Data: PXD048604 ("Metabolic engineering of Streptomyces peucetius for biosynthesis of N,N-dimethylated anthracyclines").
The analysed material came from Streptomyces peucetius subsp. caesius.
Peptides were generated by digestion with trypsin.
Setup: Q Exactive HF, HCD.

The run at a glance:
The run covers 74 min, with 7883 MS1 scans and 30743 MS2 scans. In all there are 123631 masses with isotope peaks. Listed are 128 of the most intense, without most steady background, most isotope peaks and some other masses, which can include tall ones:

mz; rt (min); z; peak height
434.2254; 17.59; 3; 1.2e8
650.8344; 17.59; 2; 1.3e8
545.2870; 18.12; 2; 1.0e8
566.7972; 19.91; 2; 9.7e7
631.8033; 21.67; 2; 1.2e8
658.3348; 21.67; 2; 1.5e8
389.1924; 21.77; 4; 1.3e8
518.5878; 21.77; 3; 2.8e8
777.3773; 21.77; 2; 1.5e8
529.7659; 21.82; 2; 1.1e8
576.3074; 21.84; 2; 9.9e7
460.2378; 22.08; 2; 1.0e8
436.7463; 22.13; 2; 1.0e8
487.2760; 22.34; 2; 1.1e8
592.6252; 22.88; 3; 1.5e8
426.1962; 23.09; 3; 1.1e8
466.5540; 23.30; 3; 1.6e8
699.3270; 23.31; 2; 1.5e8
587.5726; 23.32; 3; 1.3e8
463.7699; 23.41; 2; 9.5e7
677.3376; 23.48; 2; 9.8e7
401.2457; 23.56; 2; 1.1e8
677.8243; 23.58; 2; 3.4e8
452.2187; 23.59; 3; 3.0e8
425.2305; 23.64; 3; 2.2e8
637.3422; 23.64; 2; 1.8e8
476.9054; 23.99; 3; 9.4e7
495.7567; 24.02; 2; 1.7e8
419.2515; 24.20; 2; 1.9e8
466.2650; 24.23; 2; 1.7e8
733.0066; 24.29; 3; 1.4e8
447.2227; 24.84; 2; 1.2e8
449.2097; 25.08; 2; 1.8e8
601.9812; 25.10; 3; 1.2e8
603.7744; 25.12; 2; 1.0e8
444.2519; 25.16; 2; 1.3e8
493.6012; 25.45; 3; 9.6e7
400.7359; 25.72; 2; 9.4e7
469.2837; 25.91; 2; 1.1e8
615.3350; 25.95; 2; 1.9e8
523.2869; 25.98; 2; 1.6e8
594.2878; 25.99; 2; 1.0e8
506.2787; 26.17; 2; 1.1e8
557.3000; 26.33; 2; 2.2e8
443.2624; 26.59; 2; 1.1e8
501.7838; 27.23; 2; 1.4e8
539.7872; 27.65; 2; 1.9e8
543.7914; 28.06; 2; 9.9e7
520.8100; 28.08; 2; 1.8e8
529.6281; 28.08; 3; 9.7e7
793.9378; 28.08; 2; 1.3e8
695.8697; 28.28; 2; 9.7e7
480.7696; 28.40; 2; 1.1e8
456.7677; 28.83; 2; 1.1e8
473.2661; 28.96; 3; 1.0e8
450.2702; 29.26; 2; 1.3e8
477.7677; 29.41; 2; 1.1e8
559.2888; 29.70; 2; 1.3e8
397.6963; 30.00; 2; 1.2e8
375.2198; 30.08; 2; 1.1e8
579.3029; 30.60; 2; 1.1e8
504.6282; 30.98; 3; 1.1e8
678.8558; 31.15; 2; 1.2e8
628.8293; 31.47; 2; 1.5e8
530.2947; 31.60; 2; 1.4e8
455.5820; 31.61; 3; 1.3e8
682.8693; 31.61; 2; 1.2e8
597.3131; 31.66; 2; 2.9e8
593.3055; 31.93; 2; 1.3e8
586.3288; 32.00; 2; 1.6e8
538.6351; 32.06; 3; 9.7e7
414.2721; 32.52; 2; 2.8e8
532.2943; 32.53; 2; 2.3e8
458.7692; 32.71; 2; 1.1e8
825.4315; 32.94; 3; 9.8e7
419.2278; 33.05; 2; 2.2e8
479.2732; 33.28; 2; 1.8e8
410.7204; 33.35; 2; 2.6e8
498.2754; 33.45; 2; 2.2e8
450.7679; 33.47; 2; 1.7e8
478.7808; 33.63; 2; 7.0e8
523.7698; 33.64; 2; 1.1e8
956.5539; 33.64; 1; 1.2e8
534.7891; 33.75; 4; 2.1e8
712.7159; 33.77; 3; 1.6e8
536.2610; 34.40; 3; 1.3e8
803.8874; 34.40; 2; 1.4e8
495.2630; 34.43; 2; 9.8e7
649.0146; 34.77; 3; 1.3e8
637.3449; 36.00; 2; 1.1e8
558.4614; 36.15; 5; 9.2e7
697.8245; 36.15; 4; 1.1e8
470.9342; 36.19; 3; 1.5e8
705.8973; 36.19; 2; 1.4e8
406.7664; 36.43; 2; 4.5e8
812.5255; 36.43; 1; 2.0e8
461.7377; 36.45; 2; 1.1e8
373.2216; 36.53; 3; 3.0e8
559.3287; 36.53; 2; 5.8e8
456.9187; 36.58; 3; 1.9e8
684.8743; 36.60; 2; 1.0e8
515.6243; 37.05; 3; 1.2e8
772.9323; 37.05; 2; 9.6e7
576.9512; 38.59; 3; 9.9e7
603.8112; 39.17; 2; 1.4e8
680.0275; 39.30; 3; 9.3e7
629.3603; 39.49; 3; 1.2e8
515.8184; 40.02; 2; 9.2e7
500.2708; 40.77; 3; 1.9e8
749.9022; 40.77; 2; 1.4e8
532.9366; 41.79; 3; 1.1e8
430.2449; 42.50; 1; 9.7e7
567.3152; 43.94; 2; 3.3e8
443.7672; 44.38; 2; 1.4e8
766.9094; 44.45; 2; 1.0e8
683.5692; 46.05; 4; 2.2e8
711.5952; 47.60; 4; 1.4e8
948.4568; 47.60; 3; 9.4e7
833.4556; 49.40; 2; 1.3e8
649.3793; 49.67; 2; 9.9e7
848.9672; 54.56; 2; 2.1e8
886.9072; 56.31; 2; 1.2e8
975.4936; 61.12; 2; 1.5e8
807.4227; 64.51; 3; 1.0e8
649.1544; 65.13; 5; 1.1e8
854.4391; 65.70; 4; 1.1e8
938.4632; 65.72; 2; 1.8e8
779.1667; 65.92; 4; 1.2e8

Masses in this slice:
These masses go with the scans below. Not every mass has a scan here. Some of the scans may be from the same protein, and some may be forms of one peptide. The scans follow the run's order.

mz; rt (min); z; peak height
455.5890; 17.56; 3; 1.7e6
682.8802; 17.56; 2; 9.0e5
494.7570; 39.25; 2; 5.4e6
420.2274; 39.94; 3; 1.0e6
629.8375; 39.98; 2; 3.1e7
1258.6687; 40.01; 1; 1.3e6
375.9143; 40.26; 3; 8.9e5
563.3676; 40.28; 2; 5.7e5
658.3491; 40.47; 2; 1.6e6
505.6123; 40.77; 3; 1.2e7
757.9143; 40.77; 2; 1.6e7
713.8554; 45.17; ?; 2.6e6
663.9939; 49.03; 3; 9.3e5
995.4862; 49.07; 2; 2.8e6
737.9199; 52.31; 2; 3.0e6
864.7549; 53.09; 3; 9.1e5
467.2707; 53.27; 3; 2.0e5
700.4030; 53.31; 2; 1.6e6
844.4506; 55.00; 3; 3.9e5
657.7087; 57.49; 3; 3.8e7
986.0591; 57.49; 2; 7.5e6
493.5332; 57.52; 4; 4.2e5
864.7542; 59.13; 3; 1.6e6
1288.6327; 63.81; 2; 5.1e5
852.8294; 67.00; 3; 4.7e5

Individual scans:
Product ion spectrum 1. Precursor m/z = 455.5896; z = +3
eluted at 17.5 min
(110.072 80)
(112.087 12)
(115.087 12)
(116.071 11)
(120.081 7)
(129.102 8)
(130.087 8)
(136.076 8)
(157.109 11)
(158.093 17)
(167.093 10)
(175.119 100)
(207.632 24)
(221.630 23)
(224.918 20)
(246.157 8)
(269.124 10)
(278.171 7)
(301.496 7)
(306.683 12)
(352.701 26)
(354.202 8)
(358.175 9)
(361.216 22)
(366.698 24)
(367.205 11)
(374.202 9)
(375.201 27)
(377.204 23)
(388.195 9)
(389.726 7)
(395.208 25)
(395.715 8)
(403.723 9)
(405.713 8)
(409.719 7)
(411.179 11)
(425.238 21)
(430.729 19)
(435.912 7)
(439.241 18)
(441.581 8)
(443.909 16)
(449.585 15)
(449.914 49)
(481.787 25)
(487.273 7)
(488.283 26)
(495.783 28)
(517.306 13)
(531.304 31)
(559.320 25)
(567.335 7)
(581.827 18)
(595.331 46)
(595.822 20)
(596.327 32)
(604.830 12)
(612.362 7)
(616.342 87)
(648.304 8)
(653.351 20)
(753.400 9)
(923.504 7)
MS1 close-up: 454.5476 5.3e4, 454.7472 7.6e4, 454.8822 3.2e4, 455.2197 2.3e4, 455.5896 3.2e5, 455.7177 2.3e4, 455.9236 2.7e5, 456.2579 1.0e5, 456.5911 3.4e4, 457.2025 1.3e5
Ranking:
1) RREIGHGALAER (99%)
Explained peaks: 110.072 = immonium H, 112.087 = immonium R-NH3, 157.109 = b2++, 158.093 = y1-NH3, 175.119 = y1, 221.630 = b3++, 278.171 = b4++, 306.683 = b5++, 358.175 = y3-NH3, 366.698 = b6-NH3++, 375.201 = y3, 377.204 = y7++, 395.208 = b7-NH3++, 403.723 = b7++, 405.713 = y8++, 430.729 = b8-NH3++, 439.241 = b8++, 449.585 = precursor-H2O+++, 449.914 = precursor-NH3+++, 487.273 = b9-NH3++, 488.283 = y4, 495.783 = b9++, 531.304 = b10++, 559.320 = y5, 595.331 = b5-NH3, 595.822 = b11++, 604.830 = y11++, 612.362 = b5, 616.342 = y6, 753.400 = y7, 923.504 = y9

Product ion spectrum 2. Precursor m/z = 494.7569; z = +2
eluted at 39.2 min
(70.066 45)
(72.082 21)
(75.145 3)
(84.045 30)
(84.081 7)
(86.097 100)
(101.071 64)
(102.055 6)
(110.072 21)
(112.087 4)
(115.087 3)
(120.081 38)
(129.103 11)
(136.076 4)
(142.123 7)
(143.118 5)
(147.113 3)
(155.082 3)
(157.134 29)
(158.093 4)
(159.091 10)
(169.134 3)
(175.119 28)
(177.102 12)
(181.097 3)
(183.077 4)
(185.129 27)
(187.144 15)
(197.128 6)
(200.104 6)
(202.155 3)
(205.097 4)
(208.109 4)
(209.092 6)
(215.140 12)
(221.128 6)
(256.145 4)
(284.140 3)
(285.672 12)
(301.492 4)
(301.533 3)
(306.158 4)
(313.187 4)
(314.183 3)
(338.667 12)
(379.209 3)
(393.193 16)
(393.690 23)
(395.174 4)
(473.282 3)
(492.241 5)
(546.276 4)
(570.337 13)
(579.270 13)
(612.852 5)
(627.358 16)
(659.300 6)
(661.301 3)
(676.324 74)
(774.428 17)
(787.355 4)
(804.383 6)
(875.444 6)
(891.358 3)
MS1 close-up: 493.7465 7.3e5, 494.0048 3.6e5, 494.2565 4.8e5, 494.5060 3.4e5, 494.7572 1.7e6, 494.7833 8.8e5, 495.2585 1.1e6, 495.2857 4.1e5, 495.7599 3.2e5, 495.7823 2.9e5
Ranking:
1) LAQPWSMR (99%)
Explained peaks: 70.066 = immonium P, 84.045 = immonium Q-NH3, 86.097 = immonium L/I, 101.071 = immonium Q, 112.087 = immonium R-NH3, 157.134 = a2, 158.093 = y1-NH3, 159.091 = immonium W, 175.119 = y1, 185.129 = b2, 200.104 = internal AQ, 256.145 = internal PW-CO, 284.140 = internal PW, 306.158 = y2, 313.187 = b3, 338.667 = y5++, 393.193 = y3, 393.690 = y6-H2O++, 579.270 = y4, 659.300 = y5-NH3, 676.324 = y5, 787.355 = y6-NH3, 804.383 = y6

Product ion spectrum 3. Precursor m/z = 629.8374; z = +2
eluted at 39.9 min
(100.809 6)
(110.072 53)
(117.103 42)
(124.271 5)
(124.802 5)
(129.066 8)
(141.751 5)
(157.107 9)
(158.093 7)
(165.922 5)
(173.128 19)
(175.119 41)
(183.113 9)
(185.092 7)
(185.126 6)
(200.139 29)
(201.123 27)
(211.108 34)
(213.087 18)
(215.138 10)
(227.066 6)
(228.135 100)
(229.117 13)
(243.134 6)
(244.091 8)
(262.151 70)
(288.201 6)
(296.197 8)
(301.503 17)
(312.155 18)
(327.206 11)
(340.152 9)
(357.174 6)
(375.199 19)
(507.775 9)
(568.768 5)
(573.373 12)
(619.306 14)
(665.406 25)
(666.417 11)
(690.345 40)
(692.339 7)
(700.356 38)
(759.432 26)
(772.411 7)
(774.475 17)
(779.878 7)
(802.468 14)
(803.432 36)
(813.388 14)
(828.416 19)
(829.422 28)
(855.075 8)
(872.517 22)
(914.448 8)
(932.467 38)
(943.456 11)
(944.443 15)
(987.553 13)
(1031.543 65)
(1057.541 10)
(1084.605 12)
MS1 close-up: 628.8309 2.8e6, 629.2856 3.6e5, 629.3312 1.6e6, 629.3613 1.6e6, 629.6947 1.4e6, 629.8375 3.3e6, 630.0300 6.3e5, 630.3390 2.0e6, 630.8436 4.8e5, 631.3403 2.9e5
Ranking:
1) VQVEIAEIDSR (99%)
Explained peaks: 158.093 = y1-NH3, 175.119 = y1, 200.139 = a2, 201.123 = internal VE-CO, 211.108 = b2-NH3, 215.138 = internal EI-CO, 228.135 = b2, 229.117 = internal VE, 243.134 = internal EI, 262.151 = y2, 327.206 = b3, 619.306 = y5, 690.345 = y6, 803.432 = y7, 914.448 = y8-H2O, 932.467 = y8, 1031.543 = y9
Likely co-fragmented peptide: RPVVVNHPDLGETIAIR [z=3] - 288.201 = y2, 573.373 = y5, 759.432 = y7, 802.468 = b7, 872.517 = y8, 987.553 = y9, 1084.605 = y10

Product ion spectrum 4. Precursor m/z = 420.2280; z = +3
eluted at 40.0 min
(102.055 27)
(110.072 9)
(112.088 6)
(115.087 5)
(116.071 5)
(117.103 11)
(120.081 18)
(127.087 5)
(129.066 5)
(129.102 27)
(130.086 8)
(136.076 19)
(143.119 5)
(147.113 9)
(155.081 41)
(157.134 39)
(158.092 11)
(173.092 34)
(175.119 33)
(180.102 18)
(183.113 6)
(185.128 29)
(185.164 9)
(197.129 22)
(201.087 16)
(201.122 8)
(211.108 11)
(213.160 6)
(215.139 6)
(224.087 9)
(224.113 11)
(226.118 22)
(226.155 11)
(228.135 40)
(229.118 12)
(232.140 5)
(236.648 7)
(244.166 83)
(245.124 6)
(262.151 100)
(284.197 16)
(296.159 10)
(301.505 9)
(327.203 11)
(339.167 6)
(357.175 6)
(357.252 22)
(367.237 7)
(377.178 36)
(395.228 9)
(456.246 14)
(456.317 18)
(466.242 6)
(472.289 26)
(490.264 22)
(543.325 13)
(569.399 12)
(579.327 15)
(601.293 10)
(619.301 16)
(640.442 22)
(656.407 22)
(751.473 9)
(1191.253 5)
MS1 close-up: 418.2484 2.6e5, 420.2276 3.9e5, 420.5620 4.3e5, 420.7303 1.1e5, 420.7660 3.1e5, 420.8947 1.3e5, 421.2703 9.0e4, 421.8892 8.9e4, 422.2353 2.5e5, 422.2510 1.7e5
The same neutral mass as scan 3, at another charge and at about the same time. Shared peaks include scan 3's b2, b3, y1, y2 and y5.
Ranking:
1) VQVEIAEIDSR (99%)
Explained peaks: 102.055 = immonium E, 112.088 = immonium R-NH3, 158.092 = y1-NH3, 175.119 = y1, 211.108 = b2-NH3, 228.135 = b2, 245.124 = y2-NH3, 262.151 = y2, 327.203 = b3, 339.167 = internal QVE-H2O, 357.175 = internal QVE, 377.178 = y3, 456.246 = b4, 490.264 = y4, 601.293 = y5-H2O, 619.301 = y5

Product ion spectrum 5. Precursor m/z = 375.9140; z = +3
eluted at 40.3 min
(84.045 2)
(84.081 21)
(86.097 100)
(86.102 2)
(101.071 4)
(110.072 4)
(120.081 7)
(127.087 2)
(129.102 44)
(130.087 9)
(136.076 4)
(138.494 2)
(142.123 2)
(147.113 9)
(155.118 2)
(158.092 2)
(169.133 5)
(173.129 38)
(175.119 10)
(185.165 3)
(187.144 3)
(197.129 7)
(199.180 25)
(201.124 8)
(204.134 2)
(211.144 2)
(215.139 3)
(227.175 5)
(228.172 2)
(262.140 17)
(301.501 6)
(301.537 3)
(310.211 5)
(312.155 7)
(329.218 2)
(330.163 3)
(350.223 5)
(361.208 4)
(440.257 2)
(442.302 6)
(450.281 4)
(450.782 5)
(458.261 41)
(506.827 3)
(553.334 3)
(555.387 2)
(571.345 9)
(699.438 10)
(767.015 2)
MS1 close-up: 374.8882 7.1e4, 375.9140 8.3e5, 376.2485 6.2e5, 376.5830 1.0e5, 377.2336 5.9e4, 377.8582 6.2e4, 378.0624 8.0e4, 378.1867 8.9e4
Ranking:
1) IITVKIPVDK (99%)
Explained peaks: 84.081 = immonium K-NH3, 86.097 = immonium L/I, 129.102 = y1-H2O, 130.087 = y1-NH3, 147.113 = y1, 169.133 = internal PV-CO, 173.129 = internal TV-CO, 187.144 = internal IT-CO, 197.129 = internal PV, 199.180 = a2, 201.124 = internal TV, 211.144 = internal IP, 215.139 = internal IT, 227.175 = b2, 228.172 = internal VK, 262.140 = y2, 310.211 = b3-H2O, 312.155 = internal PVD, 329.218 = internal TVK, 350.223 = y6++, 361.208 = y3, 442.302 = internal ITVK, 450.281 = y8++, 450.782 = y8++ 13C, 458.261 = y4, 506.827 = y9++, 553.334 = y5-H2O, 555.387 = b5, 571.345 = y5, 699.438 = y6

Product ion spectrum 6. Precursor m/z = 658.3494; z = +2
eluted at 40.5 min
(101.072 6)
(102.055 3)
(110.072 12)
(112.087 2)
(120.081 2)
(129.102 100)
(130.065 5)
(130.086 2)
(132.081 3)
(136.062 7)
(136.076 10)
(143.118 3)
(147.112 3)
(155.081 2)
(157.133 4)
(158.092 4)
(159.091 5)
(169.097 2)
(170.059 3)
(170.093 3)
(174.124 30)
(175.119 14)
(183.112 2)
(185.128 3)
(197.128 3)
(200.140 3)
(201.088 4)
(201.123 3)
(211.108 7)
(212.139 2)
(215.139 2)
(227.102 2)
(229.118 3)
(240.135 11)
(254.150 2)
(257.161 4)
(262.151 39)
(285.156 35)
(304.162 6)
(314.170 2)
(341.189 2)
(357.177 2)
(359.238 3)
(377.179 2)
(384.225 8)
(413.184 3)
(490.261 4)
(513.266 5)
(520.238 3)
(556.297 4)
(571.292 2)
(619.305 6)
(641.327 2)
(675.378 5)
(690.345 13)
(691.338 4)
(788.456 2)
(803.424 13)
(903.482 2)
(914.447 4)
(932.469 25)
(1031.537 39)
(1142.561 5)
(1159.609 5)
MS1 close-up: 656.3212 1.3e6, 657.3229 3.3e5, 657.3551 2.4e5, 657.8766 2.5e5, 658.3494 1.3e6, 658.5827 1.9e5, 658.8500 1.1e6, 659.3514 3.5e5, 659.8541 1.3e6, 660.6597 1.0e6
Against scan 4, this peptide measures about 57.02 Da heavier. Recurring here: scan 4's y1, y2, y3, y4 and y5. Shifted by that mass: scan 4's b2 to 285.156, b3 to 384.225, b4 to 513.266.
Ranking:
1) [Carbamidomethyl]-VQVEIAEIDSR (90%)
Explained peaks: 101.072 = immonium Q, 102.055 = immonium E, 112.087 = immonium R-NH3, 129.102 = a1, 157.133 = internal IA-CO, 158.092 = y1-NH3, 175.119 = y1, 185.128 = internal IA, 201.088 = internal AE, 201.123 = internal VE-CO, 211.108 = internal VE-H2O, 229.118 = internal VE, 257.161 = a2, 262.151 = y2, 285.156 = b2, 314.170 = internal EIA, 357.177 = internal QVE, 377.179 = y3, 384.225 = b3, 490.261 = y4, 513.266 = b4, 571.292 = y10-H2O++, 619.305 = y5, 690.345 = y6, 803.424 = y7, 914.447 = y8-H2O, 932.469 = y8, 1031.537 = y9, 1142.561 = y10-NH3, 1159.609 = y10

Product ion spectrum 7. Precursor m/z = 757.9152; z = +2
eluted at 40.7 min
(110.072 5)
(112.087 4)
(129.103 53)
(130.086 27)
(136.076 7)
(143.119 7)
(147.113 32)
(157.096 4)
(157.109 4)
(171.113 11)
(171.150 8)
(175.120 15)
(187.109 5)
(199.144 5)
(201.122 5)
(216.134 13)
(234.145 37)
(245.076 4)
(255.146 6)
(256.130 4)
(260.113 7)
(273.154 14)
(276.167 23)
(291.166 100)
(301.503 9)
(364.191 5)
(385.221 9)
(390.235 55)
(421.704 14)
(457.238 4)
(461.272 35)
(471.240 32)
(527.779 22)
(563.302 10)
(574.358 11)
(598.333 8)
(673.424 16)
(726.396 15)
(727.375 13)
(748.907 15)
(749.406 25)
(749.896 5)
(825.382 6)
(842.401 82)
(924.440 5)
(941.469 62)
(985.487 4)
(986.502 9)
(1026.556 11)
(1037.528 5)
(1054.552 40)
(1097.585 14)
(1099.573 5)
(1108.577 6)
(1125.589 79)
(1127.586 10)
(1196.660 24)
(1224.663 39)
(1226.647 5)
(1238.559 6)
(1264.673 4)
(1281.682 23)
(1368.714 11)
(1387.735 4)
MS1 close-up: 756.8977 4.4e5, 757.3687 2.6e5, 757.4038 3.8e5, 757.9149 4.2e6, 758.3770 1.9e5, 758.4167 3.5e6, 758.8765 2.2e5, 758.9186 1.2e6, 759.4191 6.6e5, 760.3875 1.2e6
Ranking:
1) RVENVEDVLAVGSK (99%)
Explained peaks: 112.087 = immonium R-NH3, 129.103 = y1-H2O, 130.086 = y1-NH3, 143.119 = internal AV-CO, 147.113 = y1, 157.096 = internal VG, 171.113 = internal AV, 216.134 = y2-H2O, 234.145 = y2, 245.076 = internal ED, 273.154 = y3-H2O, 291.166 = y3, 385.221 = b3, 390.235 = y4, 421.704 = b7++, 461.272 = y5, 471.240 = b8++, 527.779 = b9++, 563.302 = b10++, 574.358 = y6, 598.333 = b5, 673.424 = y7, 727.375 = b6, 748.907 = precursor-H2O++, 749.406 = precursor-NH3++, 825.382 = b7-NH3, 842.401 = b7, 924.440 = b8-NH3, 941.469 = b8, 1026.556 = a9, 1037.528 = b9-NH3, 1054.552 = b9, 1125.589 = b10, 1196.660 = a11, 1224.663 = b11, 1281.682 = b12, 1368.714 = b13

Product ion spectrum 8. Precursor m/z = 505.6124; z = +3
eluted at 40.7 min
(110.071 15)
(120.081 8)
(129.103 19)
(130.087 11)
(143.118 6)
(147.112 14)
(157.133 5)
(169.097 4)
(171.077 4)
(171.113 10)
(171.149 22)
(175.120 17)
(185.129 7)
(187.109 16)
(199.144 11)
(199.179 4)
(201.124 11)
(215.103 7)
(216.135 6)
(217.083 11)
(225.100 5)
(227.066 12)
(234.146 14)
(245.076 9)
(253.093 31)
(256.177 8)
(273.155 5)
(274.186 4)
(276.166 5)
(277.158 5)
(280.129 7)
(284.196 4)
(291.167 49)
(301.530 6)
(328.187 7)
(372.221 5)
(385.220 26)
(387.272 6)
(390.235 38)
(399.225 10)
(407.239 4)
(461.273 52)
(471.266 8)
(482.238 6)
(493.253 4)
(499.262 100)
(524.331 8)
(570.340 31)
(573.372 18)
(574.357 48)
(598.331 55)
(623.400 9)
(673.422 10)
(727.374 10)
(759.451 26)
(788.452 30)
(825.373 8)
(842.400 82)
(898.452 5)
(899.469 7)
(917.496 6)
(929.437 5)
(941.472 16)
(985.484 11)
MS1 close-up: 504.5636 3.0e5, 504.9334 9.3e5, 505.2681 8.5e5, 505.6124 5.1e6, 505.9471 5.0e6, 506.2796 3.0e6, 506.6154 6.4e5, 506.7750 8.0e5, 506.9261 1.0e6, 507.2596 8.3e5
The same neutral mass as scan 7, at another charge and at about the same time. The peaks in common include scan 7's b8, y1, y2, y3, y4, y5, y6 and y7.
Ranking:
1) RVENVEDVLAVGSK (99%)
Explained peaks: 129.103 = y1-H2O, 130.087 = y1-NH3, 143.118 = internal AV-CO, 147.112 = y1, 157.133 = internal LA-CO, 171.113 = internal AV, 185.129 = internal LA, 187.109 = y4-NH3++, 215.103 = internal DV, 216.135 = y2-H2O, 217.083 = internal ED-CO, 227.066 = internal ED-H2O, 234.146 = y2, 245.076 = internal ED, 256.177 = b2, 273.155 = y3-H2O, 284.196 = internal VLA, 291.167 = y3, 328.187 = internal DVL, 372.221 = y4-H2O, 385.220 = b3, 390.235 = y4, 399.225 = internal DVLA, 461.273 = y5, 471.266 = a4, 482.238 = b4-NH3, 499.262 = b4, 570.340 = a5, 574.357 = y6, 598.331 = b5, 673.422 = y7, 727.374 = b6, 788.452 = y8, 825.373 = b7-NH3, 842.400 = b7, 917.496 = y9, 941.472 = b8

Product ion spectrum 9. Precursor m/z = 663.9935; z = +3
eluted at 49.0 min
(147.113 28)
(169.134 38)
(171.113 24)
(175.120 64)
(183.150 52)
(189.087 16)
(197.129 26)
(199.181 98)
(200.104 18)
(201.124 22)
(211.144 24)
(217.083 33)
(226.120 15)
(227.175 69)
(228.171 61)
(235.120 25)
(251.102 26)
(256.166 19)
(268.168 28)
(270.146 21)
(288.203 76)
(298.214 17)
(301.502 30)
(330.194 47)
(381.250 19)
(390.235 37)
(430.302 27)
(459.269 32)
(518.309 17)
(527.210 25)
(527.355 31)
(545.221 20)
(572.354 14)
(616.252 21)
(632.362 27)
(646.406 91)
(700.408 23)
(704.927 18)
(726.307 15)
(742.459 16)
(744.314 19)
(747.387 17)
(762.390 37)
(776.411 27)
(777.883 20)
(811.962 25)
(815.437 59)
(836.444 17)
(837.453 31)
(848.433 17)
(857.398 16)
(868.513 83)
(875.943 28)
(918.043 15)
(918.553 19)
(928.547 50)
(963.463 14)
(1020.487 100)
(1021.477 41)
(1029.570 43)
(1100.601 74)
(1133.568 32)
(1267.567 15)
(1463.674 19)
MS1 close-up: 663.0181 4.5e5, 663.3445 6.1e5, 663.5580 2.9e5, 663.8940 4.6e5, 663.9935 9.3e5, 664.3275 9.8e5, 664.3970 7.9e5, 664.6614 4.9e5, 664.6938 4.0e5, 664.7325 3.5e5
Ranking:
1) TDGEAAAQLLGDTDLETAAK (99%)
Explained peaks: 147.113 = y1, 189.087 = a2, 201.124 = y2-NH3, 217.083 = b2, 390.235 = y4, 527.210 = b6-H2O, 545.221 = b6, 616.252 = b7, 632.362 = y6, 726.307 = b8-H2O, 744.314 = b8, 747.387 = y7, 848.433 = y8, 857.398 = b9, 963.463 = y9, 1020.487 = y10, 1133.568 = y11

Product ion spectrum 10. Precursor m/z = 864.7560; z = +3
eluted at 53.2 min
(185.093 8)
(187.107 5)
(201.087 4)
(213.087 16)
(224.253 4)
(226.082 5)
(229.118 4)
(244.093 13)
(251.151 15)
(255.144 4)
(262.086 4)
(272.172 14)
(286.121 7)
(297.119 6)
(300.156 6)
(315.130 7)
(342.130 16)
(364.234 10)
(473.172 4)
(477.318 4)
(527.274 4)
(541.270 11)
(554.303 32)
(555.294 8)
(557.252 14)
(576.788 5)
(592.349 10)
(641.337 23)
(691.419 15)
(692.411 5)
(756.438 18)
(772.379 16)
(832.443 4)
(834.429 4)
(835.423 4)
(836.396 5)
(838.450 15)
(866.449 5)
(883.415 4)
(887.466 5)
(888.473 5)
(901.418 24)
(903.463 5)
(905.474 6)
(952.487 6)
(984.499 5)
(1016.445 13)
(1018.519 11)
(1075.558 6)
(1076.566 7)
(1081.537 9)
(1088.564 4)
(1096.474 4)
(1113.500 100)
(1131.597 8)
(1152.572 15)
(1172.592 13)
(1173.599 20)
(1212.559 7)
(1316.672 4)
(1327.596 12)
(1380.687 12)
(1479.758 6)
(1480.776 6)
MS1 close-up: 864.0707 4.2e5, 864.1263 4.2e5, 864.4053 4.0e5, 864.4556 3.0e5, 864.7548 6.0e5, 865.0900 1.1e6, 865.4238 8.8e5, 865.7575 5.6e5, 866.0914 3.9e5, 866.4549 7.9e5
Ranking:
1) LHILDVM[Oxidation]NEAIDVPDEMSPNAPR (99%)
Explained peaks: 185.093 = internal SP, 201.087 = internal EA, 213.087 = internal PD, 226.082 = internal NE-H2O, 229.118 = internal LD, 244.093 = internal NE, 251.151 = b2, 255.144 = y2-NH3, 262.086 = internal M[Oxidation]N, 272.172 = y2, 297.119 = internal NEA-H2O, 300.156 = internal AID, 315.130 = internal NEA, 342.130 = internal PDE, 364.234 = b3, 473.172 = internal PDEM, 477.318 = b4, 541.270 = b9++, 554.303 = y5, 557.252 = y10++, 576.788 = b10++, 592.349 = b5, 641.337 = y6, 691.419 = b6, 772.379 = y7, 838.450 = b7, 883.415 = y8-H2O, 901.418 = y8, 952.487 = b8, 1016.445 = y9, 1081.537 = b9, 1096.474 = y10-NH3, 1113.500 = y10, 1152.572 = b10, 1212.559 = y11, 1327.596 = y12, 1380.687 = b12, 1479.758 = b13

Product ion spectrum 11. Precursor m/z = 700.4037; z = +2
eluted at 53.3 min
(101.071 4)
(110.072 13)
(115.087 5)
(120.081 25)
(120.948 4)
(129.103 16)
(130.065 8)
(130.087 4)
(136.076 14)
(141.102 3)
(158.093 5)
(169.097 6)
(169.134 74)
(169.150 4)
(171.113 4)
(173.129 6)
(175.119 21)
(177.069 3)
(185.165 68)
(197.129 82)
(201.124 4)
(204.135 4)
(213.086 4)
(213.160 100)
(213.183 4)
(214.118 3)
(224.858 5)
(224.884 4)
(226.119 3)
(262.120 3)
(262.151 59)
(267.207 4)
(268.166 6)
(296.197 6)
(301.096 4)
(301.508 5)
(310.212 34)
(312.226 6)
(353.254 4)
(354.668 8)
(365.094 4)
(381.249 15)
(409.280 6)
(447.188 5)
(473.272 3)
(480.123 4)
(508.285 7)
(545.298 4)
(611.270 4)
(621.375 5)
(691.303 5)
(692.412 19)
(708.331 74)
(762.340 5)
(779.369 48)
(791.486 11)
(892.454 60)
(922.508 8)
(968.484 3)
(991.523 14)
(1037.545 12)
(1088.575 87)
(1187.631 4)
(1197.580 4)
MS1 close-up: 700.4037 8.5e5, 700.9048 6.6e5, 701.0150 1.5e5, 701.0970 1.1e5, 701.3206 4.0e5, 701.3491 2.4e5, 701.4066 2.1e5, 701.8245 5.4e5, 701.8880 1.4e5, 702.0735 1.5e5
Ranking:
1) VLVPVIAPYADSR (99%)
Explained peaks: 136.076 = immonium Y, 141.102 = internal AP-CO, 158.093 = y1-NH3, 169.097 = internal AP, 169.134 = internal VP-CO, 175.119 = y1, 185.165 = a2, 197.129 = internal VP, 213.160 = b2, 262.151 = y2, 296.197 = internal VPV, 310.212 = internal LVP, 312.226 = b3, 354.668 = y6++, 381.249 = internal PVIA, 409.280 = b4, 447.188 = internal PYAD, 691.303 = y6-NH3, 708.331 = y6, 762.340 = y7-NH3, 779.369 = y7, 892.454 = y8, 991.523 = y9, 1088.575 = y10
Likely co-fragmented peptide: M[Oxidation]GC[Carbamidomethyl]DMVALSFVR [z=2] - 365.094 = b3, 480.123 = b4, 508.285 = y4, 621.375 = y5, 692.412 = y6, 1037.545 = y9, 1197.580 = y10

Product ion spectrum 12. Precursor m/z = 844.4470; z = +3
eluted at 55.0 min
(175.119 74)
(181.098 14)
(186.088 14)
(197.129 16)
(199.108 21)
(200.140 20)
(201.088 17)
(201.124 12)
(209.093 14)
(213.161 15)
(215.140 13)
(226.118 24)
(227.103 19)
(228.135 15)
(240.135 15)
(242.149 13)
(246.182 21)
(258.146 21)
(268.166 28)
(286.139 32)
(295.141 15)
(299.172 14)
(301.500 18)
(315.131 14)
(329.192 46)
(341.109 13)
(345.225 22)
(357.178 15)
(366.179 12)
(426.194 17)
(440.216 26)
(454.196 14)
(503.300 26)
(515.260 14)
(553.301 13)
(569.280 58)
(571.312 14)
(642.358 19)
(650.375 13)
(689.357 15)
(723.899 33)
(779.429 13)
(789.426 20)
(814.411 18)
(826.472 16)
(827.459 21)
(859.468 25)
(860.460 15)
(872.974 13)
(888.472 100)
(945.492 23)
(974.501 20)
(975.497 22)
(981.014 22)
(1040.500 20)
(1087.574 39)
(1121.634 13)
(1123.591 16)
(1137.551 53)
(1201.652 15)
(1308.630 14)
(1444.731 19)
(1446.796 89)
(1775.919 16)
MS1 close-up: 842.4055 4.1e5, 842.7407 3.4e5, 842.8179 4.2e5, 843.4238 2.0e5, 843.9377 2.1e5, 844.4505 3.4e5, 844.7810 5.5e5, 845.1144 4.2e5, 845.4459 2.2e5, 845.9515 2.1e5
Ranking:
1) ATIN[Deamidated]GIANPTMPEVGERYLGTVVK (85%)
2) something else (15%)
Explained peaks: 215.140 = y4-NH3++, 240.135 = internal GTV-H2O, 242.149 = internal GIA, 246.182 = y2, 258.146 = internal GTV, 268.166 = b3-H2O, 286.139 = internal IN[Deamidated]G, 299.172 = internal IAN, 357.178 = internal N[Deamidated]GIA, 440.216 = b5-H2O, 553.301 = b6-H2O, 571.312 = b6, 642.358 = b7, 723.899 = y13++, 789.426 = y14++, 888.472 = y16++, 945.492 = y17++, 981.014 = y18++, 1121.634 = y10, 1123.591 = y21++, 1446.796 = y13, 1775.919 = y16

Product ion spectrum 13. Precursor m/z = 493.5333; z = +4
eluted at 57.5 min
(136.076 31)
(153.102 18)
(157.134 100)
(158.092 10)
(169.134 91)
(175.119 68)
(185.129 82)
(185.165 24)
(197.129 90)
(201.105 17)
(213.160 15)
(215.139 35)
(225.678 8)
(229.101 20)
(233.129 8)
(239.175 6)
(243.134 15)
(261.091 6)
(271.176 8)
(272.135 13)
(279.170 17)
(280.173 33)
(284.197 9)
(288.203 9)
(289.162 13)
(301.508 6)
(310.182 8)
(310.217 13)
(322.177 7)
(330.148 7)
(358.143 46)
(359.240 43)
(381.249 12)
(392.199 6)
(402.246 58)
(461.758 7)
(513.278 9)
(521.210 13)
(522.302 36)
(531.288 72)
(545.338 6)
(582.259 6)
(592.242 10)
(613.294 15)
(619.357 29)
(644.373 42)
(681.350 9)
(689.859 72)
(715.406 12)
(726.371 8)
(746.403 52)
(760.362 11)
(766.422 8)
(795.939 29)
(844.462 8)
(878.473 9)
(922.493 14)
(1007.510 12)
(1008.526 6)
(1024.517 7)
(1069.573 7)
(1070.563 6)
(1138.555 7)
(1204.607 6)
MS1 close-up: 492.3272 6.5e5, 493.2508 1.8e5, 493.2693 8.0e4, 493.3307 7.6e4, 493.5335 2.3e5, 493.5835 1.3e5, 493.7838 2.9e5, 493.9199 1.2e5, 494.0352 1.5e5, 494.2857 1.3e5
Ranking:
1) AIVPVLPTREEFPYAIR (99%)
Explained peaks: 136.076 = immonium Y, 157.134 = a2, 158.092 = y1-NH3, 169.134 = internal VP-CO, 175.119 = y1, 185.129 = b2, 185.165 = internal IV-CO, 197.129 = internal VP, 213.160 = internal IV, 271.176 = y2-NH3, 284.197 = b3, 288.203 = y2, 310.182 = y5++, 359.240 = y3, 381.249 = b4, 522.302 = y4, 613.294 = internal PTREE, 619.357 = y5, 681.350 = y11-NH3++, 689.859 = y11++, 746.403 = y12++, 760.362 = internal PTREEF, 766.422 = y6, 795.939 = y13++, 844.462 = y14++, 1024.517 = y8

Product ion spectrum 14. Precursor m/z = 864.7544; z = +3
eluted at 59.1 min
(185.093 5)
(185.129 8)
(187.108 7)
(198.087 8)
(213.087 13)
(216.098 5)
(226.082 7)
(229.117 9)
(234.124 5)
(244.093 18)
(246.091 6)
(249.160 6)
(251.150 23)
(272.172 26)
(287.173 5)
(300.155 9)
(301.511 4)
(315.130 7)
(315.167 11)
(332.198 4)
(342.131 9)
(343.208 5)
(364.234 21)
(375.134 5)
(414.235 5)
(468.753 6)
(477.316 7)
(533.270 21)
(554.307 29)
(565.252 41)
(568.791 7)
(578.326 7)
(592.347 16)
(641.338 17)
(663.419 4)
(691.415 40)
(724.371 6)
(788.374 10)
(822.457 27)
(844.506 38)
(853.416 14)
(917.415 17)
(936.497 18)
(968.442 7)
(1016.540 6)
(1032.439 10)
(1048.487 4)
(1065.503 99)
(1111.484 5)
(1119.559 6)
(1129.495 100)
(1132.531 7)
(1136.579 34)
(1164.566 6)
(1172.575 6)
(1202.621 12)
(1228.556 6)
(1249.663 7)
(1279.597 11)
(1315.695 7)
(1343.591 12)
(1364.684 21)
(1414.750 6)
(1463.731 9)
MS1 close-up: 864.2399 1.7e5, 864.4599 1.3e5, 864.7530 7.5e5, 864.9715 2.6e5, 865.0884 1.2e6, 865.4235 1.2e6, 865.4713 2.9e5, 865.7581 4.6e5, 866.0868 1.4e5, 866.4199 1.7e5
The same precursor as scan 10, but 6 min later. A modification may sit on another residue here, which would move the fragments between the two sites. Shared peaks include scan 10's b2, b3, b4, b5, b6, y2, y5 and y6.
Ranking:
1) LHILDVMNEAIDVPDEM[Oxidation]SPNAPR (99%)
Explained peaks: 185.093 = internal SP, 185.129 = internal AI, 213.087 = internal PD, 216.098 = internal NE-CO, 226.082 = internal NE-H2O, 229.117 = internal LD, 244.093 = internal NE, 246.091 = internal MN, 251.150 = b2, 272.172 = y2, 300.155 = internal AID, 315.130 = internal NEA, 342.131 = internal PDE, 343.208 = y3, 364.234 = b3, 375.134 = internal MNE, 468.753 = b8++, 477.316 = b4, 533.270 = b9++, 554.307 = y5, 565.252 = y10++, 568.791 = b10++, 592.347 = b5, 641.338 = y6, 663.419 = a6, 691.415 = b6, 724.371 = y7-CH4SO, 788.374 = y7, 822.457 = b7, 853.416 = y8-CH4SO, 917.415 = y8, 936.497 = b8, 968.442 = y9-CH4SO, 1032.439 = y9, 1065.503 = y10-CH4SO, 1111.484 = y10-H2O, 1119.559 = b10-NH3, 1129.495 = y10, 1136.579 = b10, 1164.566 = y11-CH4SO, 1228.556 = y11, 1249.663 = b11, 1279.597 = y12-CH4SO, 1343.591 = y12, 1364.684 = b12

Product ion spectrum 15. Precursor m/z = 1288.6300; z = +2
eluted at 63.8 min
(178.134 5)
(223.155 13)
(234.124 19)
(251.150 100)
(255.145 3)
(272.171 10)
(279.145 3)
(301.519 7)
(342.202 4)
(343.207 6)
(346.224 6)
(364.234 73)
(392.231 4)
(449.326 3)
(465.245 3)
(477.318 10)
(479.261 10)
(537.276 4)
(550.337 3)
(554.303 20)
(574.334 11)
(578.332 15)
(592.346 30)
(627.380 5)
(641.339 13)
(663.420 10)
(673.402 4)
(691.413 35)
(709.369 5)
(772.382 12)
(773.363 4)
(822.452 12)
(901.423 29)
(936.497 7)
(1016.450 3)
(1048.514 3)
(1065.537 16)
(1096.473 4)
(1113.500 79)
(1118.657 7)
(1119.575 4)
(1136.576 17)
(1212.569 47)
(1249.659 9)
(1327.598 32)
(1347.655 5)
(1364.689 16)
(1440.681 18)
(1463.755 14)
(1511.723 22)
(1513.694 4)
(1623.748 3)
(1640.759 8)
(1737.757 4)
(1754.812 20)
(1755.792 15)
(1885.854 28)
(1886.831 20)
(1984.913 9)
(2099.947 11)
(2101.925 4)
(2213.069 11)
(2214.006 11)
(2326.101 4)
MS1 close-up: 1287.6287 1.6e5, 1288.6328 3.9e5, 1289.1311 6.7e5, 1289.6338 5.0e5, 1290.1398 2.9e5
Compared with scan 14, the neutral mass is about 16.00 Da lighter. The peaks in common include that scan's b8, b10, b11, b12, y2, y3, y5 and y6. Shifted by that mass: scan 14's y7 to 772.382, y8 to 901.423, y9 to 1016.450, y10 to 1113.500, y11 to 1212.569.
Ranking:
1) LHILDVMNEAIDVPDEMSPNAPR (99%)
Explained peaks: 223.155 = a2, 251.150 = b2, 255.145 = y2-NH3, 272.171 = y2, 342.202 = internal ILD, 343.207 = y3, 346.224 = b3-H2O, 364.234 = b3, 449.326 = a4, 477.318 = b4, 479.261 = internal HILD, 537.276 = y5-NH3, 554.303 = y5, 574.334 = b5-H2O, 592.346 = b5, 641.339 = y6, 663.420 = a6, 673.402 = b6-H2O, 691.413 = b6, 772.382 = y7, 822.452 = b7, 901.423 = y8, 936.497 = b8, 1016.450 = y9, 1048.514 = b9-NH3, 1065.537 = b9, 1096.473 = y10-NH3, 1113.500 = y10, 1136.576 = b10, 1212.569 = y11, 1249.659 = b11, 1327.598 = y12, 1347.655 = b12-NH3, 1364.689 = b12, 1440.681 = y13, 1463.755 = b13, 1511.723 = y14, 1623.748 = y15-NH3, 1640.759 = y15, 1737.757 = y16-NH3, 1754.812 = y16, 1885.854 = y17, 1984.913 = y18, 2099.947 = y19, 2326.101 = y21

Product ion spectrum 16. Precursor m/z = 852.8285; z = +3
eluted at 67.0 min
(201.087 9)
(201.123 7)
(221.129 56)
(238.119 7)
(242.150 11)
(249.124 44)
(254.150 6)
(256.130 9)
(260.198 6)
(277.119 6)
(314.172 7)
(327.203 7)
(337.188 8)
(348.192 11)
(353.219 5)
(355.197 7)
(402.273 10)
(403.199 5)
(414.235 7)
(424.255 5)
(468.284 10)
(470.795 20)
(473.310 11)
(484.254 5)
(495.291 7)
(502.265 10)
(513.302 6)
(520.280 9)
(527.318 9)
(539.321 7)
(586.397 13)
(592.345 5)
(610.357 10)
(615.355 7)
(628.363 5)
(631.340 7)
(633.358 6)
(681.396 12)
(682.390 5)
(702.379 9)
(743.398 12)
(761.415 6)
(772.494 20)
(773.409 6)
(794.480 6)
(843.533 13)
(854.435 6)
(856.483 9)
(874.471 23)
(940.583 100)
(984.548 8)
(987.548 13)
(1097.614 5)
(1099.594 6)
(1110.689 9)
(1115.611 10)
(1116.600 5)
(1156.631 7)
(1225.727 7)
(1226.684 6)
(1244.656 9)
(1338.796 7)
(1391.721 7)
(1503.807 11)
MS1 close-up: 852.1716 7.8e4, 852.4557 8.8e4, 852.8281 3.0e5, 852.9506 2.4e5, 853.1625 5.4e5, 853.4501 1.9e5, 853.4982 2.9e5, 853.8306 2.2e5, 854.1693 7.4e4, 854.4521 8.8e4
Ranking:
1) TFVTALQLDTKLDGIPASVLAAALK (99%)
Explained peaks: 201.123 = internal VT, 221.129 = a2, 238.119 = internal PAS-H2O, 242.150 = internal LQ, 249.124 = b2, 256.130 = internal PAS, 260.198 = y2, 327.203 = internal LAAA, 348.192 = b3, 355.197 = internal PASV, 402.273 = y4, 414.235 = internal TALQ, 468.284 = internal PASVL, 470.795 = y10++, 473.310 = y5, 502.265 = b5-H2O, 520.280 = b5, 539.321 = internal PASVLA, 586.397 = y6, 615.355 = b6-H2O, 633.358 = b6, 761.415 = b7, 772.494 = y8, 843.533 = y9, 856.483 = b8-H2O, 940.583 = y10, 1110.689 = y12, 1225.727 = y13, 1338.796 = y14, 1503.807 = b14

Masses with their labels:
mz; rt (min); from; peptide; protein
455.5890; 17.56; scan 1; RREIGHGALAER; pnp
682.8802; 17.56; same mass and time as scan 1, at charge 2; RREIGHGALAER; pnp
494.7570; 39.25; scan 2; LAQPWSMR; -
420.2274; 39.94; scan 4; VQVEIAEIDSR; pnp
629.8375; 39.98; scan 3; VQVEIAEIDSR; pnp
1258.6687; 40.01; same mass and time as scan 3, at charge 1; VQVEIAEIDSR; pnp
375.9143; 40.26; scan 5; IITVKIPVDK; pnp
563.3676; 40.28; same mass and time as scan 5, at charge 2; IITVKIPVDK; pnp
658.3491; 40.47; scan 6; [Carbamidomethyl]-VQVEIAEIDSR; pnp
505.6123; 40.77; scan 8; RVENVEDVLAVGSK; pnp
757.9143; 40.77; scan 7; RVENVEDVLAVGSK; pnp
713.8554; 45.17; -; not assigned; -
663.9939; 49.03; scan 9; TDGEAAAQLLGDTDLETAAK; -
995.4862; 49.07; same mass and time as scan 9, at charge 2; TDGEAAAQLLGDTDLETAAK; -
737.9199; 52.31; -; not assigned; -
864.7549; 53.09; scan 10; LHILDVM[Oxidation]NEAIDVPDEMSPNAPR; pnp
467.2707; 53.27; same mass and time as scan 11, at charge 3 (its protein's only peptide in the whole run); VLVPVIAPYADSR; cysC (rests on one peptide)
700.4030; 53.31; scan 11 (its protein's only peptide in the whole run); VLVPVIAPYADSR; cysC (rests on one peptide)
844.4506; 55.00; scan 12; ATIN[Deamidated]GIANPTMPEVGERYLGTVVK; pnp
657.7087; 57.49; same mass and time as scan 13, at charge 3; AIVPVLPTREEFPYAIR; pnp
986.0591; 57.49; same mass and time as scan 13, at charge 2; AIVPVLPTREEFPYAIR; pnp
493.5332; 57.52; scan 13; AIVPVLPTREEFPYAIR; pnp
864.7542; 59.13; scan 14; LHILDVMNEAIDVPDEM[Oxidation]SPNAPR; pnp
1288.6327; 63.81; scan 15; LHILDVMNEAIDVPDEMSPNAPR; pnp
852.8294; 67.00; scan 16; TFVTALQLDTKLDGIPASVLAAALK; pnp

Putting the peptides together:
- Scans 1, 3, 4, 5, 6, 7, 8, 10, 12, 13, 14, 15 and 16: 8 peptides of Polyribonucleotide nucleotidyltransferase (pnp, A0ABY6IDH1). These scans cover residues 422-450, 528-552, 559-591, 637-660 and 691-715 of its 738 residues.